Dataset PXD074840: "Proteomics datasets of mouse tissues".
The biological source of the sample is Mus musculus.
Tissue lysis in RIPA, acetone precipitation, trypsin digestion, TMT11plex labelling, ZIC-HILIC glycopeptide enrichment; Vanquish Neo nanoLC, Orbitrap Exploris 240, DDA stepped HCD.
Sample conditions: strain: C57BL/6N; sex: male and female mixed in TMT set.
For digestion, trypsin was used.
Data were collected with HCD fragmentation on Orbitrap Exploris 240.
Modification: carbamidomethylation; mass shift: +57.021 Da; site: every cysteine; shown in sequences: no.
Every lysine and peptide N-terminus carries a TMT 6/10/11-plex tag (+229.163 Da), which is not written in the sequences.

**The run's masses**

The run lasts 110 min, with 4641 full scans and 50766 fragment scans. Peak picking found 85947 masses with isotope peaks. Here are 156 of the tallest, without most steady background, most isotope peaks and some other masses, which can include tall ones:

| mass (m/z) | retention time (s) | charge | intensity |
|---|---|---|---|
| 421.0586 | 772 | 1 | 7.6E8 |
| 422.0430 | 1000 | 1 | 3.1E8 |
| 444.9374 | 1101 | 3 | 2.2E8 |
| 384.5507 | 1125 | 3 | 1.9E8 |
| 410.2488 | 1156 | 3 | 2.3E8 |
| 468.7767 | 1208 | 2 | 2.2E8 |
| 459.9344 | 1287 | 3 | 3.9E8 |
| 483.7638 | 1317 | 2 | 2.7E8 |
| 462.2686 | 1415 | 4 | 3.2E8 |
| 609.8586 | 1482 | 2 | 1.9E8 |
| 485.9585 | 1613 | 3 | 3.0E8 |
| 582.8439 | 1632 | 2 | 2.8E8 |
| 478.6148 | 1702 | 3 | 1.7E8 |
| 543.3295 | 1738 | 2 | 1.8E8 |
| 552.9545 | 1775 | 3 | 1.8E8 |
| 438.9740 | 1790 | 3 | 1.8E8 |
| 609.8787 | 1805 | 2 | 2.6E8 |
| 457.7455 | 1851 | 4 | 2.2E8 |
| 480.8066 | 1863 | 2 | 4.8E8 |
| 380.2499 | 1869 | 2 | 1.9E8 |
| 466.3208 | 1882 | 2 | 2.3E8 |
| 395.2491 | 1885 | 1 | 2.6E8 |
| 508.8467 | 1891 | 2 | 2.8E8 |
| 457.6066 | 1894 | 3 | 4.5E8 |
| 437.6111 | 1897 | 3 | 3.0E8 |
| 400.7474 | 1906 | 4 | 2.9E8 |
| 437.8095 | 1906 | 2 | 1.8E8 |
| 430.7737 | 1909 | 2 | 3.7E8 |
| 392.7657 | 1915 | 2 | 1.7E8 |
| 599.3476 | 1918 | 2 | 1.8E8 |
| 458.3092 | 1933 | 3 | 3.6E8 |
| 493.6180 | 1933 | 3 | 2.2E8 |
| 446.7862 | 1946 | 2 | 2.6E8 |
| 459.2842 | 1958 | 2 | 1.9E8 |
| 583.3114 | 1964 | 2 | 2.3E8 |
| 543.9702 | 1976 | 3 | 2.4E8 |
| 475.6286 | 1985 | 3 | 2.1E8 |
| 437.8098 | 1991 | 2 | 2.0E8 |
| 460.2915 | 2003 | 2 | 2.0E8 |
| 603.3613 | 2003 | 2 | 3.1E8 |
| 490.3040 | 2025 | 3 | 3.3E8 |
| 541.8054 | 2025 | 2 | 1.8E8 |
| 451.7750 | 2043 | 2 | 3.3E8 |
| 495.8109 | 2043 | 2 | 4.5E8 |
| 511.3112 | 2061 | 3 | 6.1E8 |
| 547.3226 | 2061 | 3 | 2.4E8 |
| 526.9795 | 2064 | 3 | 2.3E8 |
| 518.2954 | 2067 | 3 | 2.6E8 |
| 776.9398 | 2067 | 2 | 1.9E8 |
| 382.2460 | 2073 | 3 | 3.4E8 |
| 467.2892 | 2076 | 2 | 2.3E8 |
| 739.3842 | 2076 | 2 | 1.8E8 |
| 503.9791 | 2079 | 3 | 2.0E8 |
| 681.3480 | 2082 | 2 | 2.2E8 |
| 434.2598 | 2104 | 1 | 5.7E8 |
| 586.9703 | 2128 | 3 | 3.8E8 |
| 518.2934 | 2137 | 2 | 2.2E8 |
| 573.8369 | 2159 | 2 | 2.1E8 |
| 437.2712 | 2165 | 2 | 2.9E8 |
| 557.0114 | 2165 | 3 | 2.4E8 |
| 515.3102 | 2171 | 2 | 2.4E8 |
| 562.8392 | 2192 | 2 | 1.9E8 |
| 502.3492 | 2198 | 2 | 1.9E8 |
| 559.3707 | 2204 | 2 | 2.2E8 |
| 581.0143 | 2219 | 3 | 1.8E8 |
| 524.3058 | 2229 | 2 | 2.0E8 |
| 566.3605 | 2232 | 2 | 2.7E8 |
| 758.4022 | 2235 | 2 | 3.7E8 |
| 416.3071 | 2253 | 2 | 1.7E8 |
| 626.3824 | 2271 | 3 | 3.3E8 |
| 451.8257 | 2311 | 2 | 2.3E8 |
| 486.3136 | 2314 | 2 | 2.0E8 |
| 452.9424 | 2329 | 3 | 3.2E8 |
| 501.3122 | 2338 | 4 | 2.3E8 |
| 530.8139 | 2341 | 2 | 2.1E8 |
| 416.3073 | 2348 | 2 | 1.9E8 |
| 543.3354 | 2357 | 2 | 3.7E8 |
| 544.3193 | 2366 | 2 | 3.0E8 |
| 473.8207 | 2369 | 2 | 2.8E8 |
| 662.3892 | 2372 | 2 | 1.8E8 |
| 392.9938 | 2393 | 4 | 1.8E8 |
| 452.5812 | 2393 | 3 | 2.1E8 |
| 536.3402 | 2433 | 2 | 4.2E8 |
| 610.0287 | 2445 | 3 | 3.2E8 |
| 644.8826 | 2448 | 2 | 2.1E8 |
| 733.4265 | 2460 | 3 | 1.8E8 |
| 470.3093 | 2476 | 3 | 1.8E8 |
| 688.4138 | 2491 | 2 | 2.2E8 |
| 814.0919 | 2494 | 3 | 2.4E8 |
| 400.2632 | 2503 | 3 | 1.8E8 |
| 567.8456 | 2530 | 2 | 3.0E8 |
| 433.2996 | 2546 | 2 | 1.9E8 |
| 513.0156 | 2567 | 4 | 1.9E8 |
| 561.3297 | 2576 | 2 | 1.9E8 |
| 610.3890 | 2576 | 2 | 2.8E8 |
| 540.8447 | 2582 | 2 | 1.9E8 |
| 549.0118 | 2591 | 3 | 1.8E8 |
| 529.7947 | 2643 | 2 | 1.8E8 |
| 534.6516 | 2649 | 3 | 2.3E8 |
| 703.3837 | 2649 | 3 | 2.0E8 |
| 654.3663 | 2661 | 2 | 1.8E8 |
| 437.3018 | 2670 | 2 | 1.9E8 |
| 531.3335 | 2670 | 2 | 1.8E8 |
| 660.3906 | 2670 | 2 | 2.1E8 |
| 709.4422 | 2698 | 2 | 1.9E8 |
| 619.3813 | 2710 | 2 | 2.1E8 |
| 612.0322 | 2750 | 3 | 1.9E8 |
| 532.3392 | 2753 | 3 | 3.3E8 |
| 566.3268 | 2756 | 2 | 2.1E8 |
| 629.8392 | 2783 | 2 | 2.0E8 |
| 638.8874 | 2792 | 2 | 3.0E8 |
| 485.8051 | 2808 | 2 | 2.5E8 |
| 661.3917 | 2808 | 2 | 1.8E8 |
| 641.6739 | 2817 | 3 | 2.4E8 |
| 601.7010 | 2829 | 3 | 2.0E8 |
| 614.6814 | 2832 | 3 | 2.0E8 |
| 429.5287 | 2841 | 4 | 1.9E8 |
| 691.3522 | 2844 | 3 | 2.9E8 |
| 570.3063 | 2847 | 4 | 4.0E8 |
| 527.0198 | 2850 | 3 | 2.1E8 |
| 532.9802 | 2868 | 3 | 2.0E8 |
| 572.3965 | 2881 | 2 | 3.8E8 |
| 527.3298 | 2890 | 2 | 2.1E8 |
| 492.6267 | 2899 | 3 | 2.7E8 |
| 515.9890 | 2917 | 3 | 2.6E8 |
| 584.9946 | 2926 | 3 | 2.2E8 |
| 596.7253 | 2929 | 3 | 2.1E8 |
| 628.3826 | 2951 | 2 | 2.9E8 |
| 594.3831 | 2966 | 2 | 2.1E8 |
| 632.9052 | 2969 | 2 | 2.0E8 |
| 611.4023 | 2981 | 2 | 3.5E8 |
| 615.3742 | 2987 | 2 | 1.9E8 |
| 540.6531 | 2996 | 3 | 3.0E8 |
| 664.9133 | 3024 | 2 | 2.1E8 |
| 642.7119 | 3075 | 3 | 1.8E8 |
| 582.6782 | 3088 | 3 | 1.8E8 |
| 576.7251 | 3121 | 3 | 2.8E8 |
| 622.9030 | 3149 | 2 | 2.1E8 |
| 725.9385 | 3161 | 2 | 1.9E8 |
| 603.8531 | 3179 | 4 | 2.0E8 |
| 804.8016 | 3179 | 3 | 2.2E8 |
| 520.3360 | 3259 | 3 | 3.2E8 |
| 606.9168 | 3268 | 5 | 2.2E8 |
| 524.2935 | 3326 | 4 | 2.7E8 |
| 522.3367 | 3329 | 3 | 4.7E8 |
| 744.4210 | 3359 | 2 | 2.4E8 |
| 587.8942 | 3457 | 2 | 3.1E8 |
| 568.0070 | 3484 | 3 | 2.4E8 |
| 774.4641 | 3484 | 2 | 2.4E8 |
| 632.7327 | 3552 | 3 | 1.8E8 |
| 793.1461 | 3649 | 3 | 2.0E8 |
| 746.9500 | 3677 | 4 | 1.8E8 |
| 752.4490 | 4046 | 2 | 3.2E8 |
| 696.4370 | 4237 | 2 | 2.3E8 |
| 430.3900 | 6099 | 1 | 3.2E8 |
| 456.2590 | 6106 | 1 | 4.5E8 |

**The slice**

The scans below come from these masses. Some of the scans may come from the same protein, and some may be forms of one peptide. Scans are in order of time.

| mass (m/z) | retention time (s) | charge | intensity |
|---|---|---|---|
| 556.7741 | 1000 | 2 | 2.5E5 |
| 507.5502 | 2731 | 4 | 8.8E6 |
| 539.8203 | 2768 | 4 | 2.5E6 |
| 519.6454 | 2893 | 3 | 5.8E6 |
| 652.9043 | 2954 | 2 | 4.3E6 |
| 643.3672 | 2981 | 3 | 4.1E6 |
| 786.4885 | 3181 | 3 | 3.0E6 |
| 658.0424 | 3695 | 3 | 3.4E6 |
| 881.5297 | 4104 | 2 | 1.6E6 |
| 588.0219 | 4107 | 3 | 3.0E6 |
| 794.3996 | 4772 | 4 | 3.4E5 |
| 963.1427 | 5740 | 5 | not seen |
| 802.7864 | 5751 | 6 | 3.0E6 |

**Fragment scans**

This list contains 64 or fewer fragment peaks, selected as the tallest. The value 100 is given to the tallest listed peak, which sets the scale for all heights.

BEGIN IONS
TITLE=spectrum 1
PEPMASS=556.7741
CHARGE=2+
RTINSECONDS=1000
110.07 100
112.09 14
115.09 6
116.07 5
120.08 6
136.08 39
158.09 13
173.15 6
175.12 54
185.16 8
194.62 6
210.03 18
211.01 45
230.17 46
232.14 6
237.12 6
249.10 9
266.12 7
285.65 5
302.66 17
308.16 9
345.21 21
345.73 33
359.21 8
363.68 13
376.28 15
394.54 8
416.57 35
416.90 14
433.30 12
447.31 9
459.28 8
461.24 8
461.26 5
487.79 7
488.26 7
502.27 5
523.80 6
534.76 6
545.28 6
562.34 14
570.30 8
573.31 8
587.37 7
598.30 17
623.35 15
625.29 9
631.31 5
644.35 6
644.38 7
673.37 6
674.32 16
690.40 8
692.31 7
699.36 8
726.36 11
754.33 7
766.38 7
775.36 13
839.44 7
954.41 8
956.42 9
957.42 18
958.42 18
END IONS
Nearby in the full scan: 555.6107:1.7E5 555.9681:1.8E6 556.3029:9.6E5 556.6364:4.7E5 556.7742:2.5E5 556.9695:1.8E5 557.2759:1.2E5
Best candidate: EEGETYR, very high, 99%
From: von Willebrand factor A domain-containing protein 8 (Vwa8, Q8CC88)
Fragment matches:
112.09,imm R-NH3
136.08,imm Y
158.09,y1-NH3
175.12,y1
230.17,cleaved tag
359.21,b1
488.26,b2
545.28,b3
625.29,y5
674.32,b4
754.33,y6
775.36,b5
Likely also present: ACHQLHQEGK, 3+, precursor 555.97. Ions: y1 376.28, y2 433.30, b2 461.24, y3 562.34, b3 598.30, y4 690.40, b4 726.36, b5 839.44

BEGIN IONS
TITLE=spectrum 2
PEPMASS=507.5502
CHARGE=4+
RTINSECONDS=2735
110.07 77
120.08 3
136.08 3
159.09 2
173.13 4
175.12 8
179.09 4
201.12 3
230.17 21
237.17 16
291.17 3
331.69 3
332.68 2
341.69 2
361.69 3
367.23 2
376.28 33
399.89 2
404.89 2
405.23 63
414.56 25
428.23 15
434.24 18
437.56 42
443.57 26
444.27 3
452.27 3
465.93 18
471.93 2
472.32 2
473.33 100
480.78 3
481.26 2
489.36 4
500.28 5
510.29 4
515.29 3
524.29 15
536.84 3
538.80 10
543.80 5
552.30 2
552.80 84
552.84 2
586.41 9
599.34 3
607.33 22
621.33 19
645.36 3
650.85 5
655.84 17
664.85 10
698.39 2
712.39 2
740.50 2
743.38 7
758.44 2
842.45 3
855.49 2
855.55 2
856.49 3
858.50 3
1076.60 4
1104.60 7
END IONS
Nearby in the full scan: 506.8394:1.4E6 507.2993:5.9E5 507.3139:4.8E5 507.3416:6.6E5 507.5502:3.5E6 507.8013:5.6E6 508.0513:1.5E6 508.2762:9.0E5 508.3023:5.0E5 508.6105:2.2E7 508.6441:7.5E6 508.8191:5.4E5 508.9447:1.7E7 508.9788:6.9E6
Best candidate: RFELQGSGHSLLPK, very high, 99%
From: von Willebrand factor A domain-containing protein 8 (Vwa8, Q8CC88)
Fragment matches:
110.07,imm H
120.08,imm F
173.13,internal SL-CO
201.12,internal SL
230.17,cleaved tag
237.17,y2 2+
331.69,b3 2+
376.28,y1
414.56,b9 3+
443.57,b10 3+
452.27,b5 2+
473.33,y2
480.78,b6 2+
481.26,b11 3+
515.29,b7-H2O 2+
524.29,b7 2+
543.80,b8-H2O 2+
552.80,b8 2+
586.41,y3
621.33,b9 2+
645.36,b3-NH3
655.84,b10-H2O 2+
664.85,b10 2+
712.39,b11-H2O 2+
758.44,b4-NH3
1076.60,a8
1104.60,b8

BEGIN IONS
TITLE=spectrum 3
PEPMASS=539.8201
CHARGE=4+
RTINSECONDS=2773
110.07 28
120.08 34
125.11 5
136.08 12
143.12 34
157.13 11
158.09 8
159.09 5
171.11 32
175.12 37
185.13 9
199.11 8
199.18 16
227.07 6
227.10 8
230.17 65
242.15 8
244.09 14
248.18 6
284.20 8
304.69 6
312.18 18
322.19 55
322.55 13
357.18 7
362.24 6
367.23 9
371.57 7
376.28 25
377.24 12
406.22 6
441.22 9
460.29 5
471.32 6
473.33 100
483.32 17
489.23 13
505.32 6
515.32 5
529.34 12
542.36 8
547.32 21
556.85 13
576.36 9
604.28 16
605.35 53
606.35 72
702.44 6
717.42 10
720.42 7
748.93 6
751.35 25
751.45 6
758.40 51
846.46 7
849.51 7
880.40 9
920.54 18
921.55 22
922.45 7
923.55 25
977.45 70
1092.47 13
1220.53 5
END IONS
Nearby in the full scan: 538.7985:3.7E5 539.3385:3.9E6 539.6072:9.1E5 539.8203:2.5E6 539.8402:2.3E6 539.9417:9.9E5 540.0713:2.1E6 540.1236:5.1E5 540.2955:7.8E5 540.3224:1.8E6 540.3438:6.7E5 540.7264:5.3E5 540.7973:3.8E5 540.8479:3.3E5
Best candidate: HLQKFPTEGLSSVVR, very high, 99%
From: von Willebrand factor A domain-containing protein 8 (Vwa8, Q8CC88)
Fragment matches:
110.07,imm H
120.08,imm F
158.09,y1-NH3
175.12,y1
230.17,cleaved tag
304.69,b3 2+
322.55,b4 3+
367.23,b1
371.57,b5 3+
460.29,y4
483.32,b4 2+
547.32,y5
556.85,b5 2+
717.42,y7
720.42,b8 2+
748.93,b9 2+
846.46,y8

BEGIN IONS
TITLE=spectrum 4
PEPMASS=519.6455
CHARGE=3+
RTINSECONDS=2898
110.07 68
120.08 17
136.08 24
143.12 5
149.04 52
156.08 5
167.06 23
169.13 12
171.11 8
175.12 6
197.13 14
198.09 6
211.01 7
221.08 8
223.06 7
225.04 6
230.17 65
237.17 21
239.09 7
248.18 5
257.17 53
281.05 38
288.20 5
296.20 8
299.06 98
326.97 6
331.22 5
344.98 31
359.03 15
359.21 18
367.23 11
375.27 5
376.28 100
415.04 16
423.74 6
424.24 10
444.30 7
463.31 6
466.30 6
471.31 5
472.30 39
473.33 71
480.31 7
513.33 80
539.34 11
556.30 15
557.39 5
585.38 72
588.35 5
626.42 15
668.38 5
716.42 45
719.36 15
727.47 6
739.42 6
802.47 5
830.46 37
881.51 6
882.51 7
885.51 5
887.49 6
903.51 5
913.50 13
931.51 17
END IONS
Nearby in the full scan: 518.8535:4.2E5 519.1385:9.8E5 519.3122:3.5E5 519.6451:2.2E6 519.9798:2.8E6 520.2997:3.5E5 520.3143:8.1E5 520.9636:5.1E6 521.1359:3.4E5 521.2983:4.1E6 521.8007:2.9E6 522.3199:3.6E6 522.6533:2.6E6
Best candidate: EILMNTLHK, very high, 99%
From: von Willebrand factor A domain-containing protein 8 (Vwa8, Q8CC88)
Fragment matches:
110.07,imm H
230.17,cleaved tag
257.17,y2 2+
331.22,a1
359.21,b1
376.28,y1
444.30,a2
472.30,b2
513.33,y2
557.39,a3
585.38,b3
626.42,y3
716.42,b4
727.47,y4
802.47,a5
830.46,b5
903.51,a6
913.50,b6-H2O
931.51,b6

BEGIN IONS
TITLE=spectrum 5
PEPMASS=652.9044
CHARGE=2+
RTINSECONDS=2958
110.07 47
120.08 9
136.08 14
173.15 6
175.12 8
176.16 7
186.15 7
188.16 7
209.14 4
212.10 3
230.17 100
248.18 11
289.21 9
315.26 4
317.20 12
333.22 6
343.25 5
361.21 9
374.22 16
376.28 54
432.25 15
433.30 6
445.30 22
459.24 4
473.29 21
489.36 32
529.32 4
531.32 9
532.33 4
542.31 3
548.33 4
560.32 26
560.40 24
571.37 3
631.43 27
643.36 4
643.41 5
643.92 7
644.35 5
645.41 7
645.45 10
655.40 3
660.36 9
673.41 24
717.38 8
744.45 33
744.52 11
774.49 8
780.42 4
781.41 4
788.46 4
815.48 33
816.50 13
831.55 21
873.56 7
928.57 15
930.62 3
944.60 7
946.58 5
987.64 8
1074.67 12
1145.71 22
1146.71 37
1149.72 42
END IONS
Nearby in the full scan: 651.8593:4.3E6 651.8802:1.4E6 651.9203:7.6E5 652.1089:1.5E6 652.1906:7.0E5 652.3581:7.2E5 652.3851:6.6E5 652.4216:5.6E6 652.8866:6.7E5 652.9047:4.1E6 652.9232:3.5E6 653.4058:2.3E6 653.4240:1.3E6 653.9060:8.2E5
Best candidate: MAVEGVLK, very high, 99%
From: von Willebrand factor A domain-containing protein 8 (Vwa8, Q8CC88)
Fragment matches:
230.17,cleaved tag
333.22,a1
361.21,b1
376.28,y1
432.25,b2
489.36,y2
531.32,b3
645.45,y4
660.36,b4
717.38,b5
774.49,y5
873.56,y6
944.60,y7
Likely also present: SGVSLAALK, 2+, precursor 652.42. Ions: b2 374.22, b3 473.29, b4 560.32, y3 560.40, y4 631.43, b5 673.41, b6 744.45, y5 744.52, b7 815.48, y6 831.55, b8 928.57, y7 930.62, y8 987.64

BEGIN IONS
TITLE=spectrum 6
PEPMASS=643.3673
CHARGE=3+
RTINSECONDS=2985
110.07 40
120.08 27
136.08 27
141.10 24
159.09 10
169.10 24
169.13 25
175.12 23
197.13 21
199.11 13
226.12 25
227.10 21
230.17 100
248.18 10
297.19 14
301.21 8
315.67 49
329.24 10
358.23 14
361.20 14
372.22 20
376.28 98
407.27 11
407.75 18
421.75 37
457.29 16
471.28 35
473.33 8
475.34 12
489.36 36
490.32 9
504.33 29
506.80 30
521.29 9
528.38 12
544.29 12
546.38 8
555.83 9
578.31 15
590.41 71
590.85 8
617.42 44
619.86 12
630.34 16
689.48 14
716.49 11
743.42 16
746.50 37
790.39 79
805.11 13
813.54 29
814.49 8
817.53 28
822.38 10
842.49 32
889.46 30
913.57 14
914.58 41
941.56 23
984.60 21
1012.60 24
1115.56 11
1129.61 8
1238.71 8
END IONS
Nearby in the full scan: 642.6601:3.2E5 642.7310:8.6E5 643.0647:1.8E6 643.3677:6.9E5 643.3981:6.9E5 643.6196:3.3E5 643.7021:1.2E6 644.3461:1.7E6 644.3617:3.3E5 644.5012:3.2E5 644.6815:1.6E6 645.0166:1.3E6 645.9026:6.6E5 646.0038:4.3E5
Best candidate: QYGPDVPEPVLQK, very high, 99%
From: von Willebrand factor A domain-containing protein 8 (Vwa8, Q8CC88)
Fragment matches:
136.08,imm Y
230.17,cleaved tag
358.23,b1
376.28,y1
407.27,y5 2+
504.33,y2
521.29,b2
578.31,b3
617.42,y3
716.49,y4
790.39,b5
813.54,y5
889.46,b6
1115.56,b8

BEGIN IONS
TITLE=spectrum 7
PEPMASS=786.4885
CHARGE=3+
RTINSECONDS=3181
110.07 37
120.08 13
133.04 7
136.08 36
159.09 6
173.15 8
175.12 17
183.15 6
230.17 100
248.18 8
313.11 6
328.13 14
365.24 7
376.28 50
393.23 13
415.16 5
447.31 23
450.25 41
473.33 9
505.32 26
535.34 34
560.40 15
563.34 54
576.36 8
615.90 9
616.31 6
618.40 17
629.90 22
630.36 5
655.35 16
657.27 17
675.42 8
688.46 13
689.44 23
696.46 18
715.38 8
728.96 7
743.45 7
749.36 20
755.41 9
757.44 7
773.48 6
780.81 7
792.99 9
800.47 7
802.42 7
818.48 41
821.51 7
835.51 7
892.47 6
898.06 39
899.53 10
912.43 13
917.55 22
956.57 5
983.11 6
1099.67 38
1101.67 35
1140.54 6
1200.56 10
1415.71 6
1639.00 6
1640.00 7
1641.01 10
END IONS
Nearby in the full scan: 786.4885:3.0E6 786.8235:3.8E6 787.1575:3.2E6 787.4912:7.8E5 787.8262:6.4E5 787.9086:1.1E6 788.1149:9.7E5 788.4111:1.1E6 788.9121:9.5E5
Best candidate: YGIPIGAKPTNVQLAK, very high, 99%
From: von Willebrand factor A domain-containing protein 8 (Vwa8, Q8CC88)
Fragment matches:
136.08,imm Y
230.17,cleaved tag
365.24,a1
376.28,y1
393.23,b1
447.31,y2
450.25,b2
535.34,a3
560.40,y3
563.34,b3
629.90,b8 2+
688.46,y4
696.46,internal PIGAK
773.48,b5
780.81,prec-NH3 3+
792.99,y11 2+
835.51,b12 2+
898.06,y13 2+
899.53,b13 2+
983.11,y15 2+
1099.67,y8

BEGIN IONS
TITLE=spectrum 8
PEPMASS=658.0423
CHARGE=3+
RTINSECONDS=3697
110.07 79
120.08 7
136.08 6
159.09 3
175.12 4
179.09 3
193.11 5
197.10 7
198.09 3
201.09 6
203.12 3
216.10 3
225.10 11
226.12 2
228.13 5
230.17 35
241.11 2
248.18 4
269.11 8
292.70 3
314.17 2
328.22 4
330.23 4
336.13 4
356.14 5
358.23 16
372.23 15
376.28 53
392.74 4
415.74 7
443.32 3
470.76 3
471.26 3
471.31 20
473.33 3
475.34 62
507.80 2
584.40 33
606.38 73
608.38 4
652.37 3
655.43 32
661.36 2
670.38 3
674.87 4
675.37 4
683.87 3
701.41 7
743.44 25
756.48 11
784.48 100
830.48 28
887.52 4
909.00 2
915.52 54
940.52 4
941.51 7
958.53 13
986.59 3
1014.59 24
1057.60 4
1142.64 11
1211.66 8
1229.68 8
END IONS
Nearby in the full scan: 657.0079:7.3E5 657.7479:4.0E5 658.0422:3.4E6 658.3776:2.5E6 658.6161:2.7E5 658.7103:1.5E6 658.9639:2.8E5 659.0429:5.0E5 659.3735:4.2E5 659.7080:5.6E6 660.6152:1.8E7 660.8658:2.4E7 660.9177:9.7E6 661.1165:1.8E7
Best candidate: QLLAEMVQSHMVK, very high, 99%
From: von Willebrand factor A domain-containing protein 8 (Vwa8, Q8CC88)
Fragment matches:
110.07,imm H
197.10,internal SH-CO
198.09,internal QS-H2O
201.09,internal AE
216.10,internal QS
225.10,internal SH
228.13,internal VQ
230.17,cleaved tag
241.11,internal HM-CO
269.11,internal HM
314.17,internal LAE
330.23,a1
356.14,internal SHM
358.23,b1
372.23,y4 2+
376.28,y1
415.74,y5 2+
443.32,a2
470.76,y6-H2O 2+
471.26,y6-NH3 2+
471.31,b2
475.34,y2
584.40,b3
606.38,y3
652.37,prec-NH3 3+
655.43,b4
674.87,b10-H2O 2+
675.37,b10-H2O 2+ isotope
683.87,b10 2+
743.44,y4
756.48,a5
784.48,b5
830.48,y5
887.52,a6
915.52,b6
940.52,y6-H2O
941.51,y6-NH3
958.53,y6
986.59,a7
1014.59,b7
1057.60,y7
1142.64,b8
1211.66,b9-H2O
1229.68,b9

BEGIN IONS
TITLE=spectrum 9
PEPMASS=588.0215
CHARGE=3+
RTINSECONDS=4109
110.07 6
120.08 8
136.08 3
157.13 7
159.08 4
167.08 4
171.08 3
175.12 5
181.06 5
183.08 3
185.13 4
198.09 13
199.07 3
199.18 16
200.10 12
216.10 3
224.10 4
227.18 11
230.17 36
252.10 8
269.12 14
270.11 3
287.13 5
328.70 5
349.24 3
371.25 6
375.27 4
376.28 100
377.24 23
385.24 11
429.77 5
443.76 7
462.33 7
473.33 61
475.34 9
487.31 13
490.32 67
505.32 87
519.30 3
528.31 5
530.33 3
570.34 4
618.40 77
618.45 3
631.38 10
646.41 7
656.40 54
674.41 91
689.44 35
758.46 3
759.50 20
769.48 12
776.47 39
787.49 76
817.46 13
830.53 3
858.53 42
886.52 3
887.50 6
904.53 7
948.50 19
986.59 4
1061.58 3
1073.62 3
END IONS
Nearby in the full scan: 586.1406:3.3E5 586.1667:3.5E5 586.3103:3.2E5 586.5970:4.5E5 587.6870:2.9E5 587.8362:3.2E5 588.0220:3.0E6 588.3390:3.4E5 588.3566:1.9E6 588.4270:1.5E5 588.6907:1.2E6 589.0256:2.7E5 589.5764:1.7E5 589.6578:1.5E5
Best candidate: FLPSLAQSALEK, very high, 99%
From: von Willebrand factor A domain-containing protein 8 (Vwa8, Q8CC88)
Fragment matches:
120.08,imm F
157.13,internal LA-CO
159.08,internal SA
185.13,internal LA
198.09,internal QS-H2O
200.10,internal AQ
216.10,internal QS
230.17,cleaved tag
269.12,internal AQS-H2O
287.13,internal AQS
349.24,a1
376.28,y1
377.24,b1
443.76,y6-H2O 2+
462.33,a2
487.31,y2-H2O
490.32,b2
505.32,y2
618.40,y3
646.41,a4
656.40,b4-H2O
674.41,b4
689.44,y4
758.46,y5-H2O
759.50,a5
769.48,b5-H2O
776.47,y5
787.49,b5
830.53,a6
858.53,b6
886.52,y6-H2O
887.50,y6-NH3
904.53,y6
986.59,b7
1073.62,b8

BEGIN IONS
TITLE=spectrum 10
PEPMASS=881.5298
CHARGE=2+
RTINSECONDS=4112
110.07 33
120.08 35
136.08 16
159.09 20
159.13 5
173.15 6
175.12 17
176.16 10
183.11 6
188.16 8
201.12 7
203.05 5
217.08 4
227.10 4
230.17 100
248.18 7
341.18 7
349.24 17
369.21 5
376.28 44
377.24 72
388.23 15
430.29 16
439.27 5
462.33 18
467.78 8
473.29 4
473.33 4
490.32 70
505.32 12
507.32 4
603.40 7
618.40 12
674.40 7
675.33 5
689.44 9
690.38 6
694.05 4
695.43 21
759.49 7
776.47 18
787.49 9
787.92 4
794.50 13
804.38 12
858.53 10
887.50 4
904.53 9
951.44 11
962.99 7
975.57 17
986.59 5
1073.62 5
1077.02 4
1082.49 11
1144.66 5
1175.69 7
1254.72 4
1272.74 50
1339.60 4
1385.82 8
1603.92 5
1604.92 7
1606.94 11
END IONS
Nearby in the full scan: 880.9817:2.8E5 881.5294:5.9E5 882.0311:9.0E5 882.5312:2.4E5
Same neutral mass as scan 9, at another charge and at about the same time. Recurring here: that scan's b7, b8, y1, y2, y3, y4, y5 and y6.
Best candidate: FLPSLAQSALEK, very high, 99%
From: von Willebrand factor A domain-containing protein 8 (Vwa8, Q8CC88)
Fragment matches:
120.08,imm F
183.11,internal SL-H2O
201.12,internal SL
230.17,cleaved tag
349.24,a1
369.21,internal PSLA
376.28,y1
377.24,b1
462.33,a2
490.32,b2
505.32,y2
618.40,y3
674.40,b4
689.44,y4
759.49,a5
776.47,y5
787.49,b5
858.53,b6
887.50,y6-NH3
904.53,y6
975.57,y7
986.59,b7
1073.62,b8
1144.66,b9
1175.69,y9
1254.72,y10-H2O
1272.74,y10
1385.82,y11

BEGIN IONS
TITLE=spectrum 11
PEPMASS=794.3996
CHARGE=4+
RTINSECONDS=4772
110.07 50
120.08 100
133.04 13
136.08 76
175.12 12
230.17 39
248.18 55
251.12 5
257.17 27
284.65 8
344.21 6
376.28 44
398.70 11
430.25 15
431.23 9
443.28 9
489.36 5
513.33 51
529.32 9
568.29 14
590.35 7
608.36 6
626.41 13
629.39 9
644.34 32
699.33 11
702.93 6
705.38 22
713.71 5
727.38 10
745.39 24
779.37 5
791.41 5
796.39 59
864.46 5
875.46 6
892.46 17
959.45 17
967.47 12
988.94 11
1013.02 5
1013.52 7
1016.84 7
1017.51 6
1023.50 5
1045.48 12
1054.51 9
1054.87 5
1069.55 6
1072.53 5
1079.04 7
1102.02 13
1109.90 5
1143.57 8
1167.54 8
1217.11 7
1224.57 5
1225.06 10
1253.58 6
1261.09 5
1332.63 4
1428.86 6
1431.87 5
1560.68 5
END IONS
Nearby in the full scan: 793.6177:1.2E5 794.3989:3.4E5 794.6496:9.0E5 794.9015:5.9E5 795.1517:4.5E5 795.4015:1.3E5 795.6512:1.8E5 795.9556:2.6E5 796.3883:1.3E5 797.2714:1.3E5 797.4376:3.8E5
Against scan 4, the neutral mass is about 1617.65 Da heavier. The peaks in common include that scan's y1, y2, y2 2+ and y3.
Best candidate: NVFDFDSYNNDMREILMNTLHK, very high, 99%
From: von Willebrand factor A domain-containing protein 8 (Vwa8, Q8CC88)
Fragment matches:
110.07,imm H
120.08,imm F
136.08,imm Y
230.17,cleaved tag
257.17,y2 2+
344.21,b1
376.28,y1
443.28,b2
513.33,y2
590.35,b3
626.41,y3
705.38,b4
967.47,b6
988.94,b14 2+
1045.48,b15 2+
1102.02,b16 2+
1167.54,b17 2+
1224.57,b18 2+
1225.06,b18 2+ isotope
1560.68,b11

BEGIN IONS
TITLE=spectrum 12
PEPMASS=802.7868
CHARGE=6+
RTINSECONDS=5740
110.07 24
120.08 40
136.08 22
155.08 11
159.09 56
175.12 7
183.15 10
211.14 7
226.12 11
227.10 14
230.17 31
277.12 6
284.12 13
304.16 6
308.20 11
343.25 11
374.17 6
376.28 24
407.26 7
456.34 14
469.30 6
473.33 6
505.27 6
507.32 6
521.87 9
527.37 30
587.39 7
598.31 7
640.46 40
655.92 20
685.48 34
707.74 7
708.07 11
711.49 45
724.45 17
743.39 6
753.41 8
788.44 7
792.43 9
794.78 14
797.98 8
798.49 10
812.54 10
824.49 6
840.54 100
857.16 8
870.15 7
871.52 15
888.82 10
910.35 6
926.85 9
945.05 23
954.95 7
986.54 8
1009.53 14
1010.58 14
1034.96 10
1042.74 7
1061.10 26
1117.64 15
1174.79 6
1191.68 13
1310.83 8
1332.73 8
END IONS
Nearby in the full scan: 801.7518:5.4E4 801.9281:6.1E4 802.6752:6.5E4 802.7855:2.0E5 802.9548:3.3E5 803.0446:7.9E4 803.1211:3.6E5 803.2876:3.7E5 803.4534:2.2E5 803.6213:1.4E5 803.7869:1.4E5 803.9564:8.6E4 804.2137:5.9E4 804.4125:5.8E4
Best candidate: IIALAEPPIVGSTTQQWLGPEFLTMFFFHHMKPLVK, very high, 99%
From: von Willebrand factor A domain-containing protein 8 (Vwa8, Q8CC88)
Fragment matches:
110.07,imm H
120.08,imm F
155.08,internal GP
159.09,imm W
183.15,internal PI-CO
211.14,internal PI
227.10,internal EP
230.17,cleaved tag
277.12,internal EF
284.12,internal GPE
308.20,internal PPI
343.25,b1
374.17,internal PEF
376.28,y1
407.26,internal PPIV
456.34,b2
521.87,y5 2+
527.37,b3
587.39,y6 2+
640.46,b4
655.92,y7 2+
685.48,y4
707.74,y13 3+
708.07,y13 3+ isotope
711.49,b5
724.45,y8 2+
797.98,y9 2+
798.49,y9 2+ isotope
812.54,a6
840.54,b6
871.52,y10 2+
888.82,y18 3+
945.05,y11 2+
1010.58,y12 2+
1042.74,y5
1061.10,y13 2+
1117.64,y14 2+
1310.83,y7
1332.73,y18 2+

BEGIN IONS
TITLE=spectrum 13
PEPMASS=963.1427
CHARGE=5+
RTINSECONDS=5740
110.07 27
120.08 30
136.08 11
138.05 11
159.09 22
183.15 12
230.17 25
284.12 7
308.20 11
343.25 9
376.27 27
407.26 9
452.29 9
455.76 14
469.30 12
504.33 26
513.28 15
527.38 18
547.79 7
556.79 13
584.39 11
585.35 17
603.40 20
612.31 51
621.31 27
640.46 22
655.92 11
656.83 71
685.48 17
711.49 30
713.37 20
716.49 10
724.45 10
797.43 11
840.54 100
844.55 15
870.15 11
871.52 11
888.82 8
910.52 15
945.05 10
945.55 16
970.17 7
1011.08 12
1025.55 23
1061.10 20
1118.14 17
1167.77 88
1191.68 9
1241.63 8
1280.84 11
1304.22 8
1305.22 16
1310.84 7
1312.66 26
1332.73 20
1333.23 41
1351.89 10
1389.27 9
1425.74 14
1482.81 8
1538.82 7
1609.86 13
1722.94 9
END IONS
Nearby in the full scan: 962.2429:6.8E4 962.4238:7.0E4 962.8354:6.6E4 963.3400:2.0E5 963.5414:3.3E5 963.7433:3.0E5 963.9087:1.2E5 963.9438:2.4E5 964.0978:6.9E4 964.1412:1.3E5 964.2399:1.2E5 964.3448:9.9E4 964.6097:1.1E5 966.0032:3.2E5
Same neutral mass as scan 12, in a different charge state and at about the same time. The peaks in common include that scan's y7, y7 2+, y8 2+, y10 2+, y11 2+, y13 2+, y18 2+ and y18 3+.
Best candidate: IIALAEPPIVGSTTQQWLGPEFLTMFFFHHMKPLVK, high, 90%
From: von Willebrand factor A domain-containing protein 8 (Vwa8, Q8CC88)
Fragment matches:
110.07,imm H
120.08,imm F
159.09,imm W
230.17,cleaved tag
284.12,internal GPE
308.20,internal PPI
343.25,b1
376.27,y1
407.26,internal PPIV
527.38,b3
640.46,b4
655.92,y7 2+
685.48,y4
711.49,b5
724.45,y8 2+
840.54,b6
871.52,y10 2+
888.82,y18 3+
945.05,y11 2+
945.55,y11 2+ isotope
1061.10,y13 2+
1304.22,y17 2+
1310.84,y7
1332.73,y18 2+
1333.23,y18 2+ isotope
1389.27,y19 2+

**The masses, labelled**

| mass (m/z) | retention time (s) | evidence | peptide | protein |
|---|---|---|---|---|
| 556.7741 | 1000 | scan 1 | EEGETYR | Vwa8 |
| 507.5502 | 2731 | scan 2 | RFELQGSGHSLLPK | Vwa8 |
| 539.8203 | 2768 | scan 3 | HLQKFPTEGLSSVVR | Vwa8 |
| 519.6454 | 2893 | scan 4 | EILMNTLHK | Vwa8 |
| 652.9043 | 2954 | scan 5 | MAVEGVLK | Vwa8 |
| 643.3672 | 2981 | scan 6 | QYGPDVPEPVLQK | Vwa8 |
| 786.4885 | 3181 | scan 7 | YGIPIGAKPTNVQLAK | Vwa8 |
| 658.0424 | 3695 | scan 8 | QLLAEMVQSHMVK | Vwa8 |
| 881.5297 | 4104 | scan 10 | FLPSLAQSALEK | Vwa8 |
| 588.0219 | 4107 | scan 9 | FLPSLAQSALEK | Vwa8 |
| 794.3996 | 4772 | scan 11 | NVFDFDSYNNDMREILMNTLHK | Vwa8 |
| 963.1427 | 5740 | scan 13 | IIALAEPPIVGSTTQQWLGPEFLTMFFFHHMKPLVK | Vwa8 |
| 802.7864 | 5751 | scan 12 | IIALAEPPIVGSTTQQWLGPEFLTMFFFHHMKPLVK | Vwa8 |

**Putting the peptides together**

- Scans 1, 2, 3, 4, 5, 6, 7, 8, 9, 10, 11, 12 and 13: 11 peptides of von Willebrand factor A domain-containing protein 8 (Vwa8, Q8CC88). These scans cover residues 352-373, 428-440, 577-612, 688-699, 941-953, 985-1037 and 1222-1228 of its 1905 residues.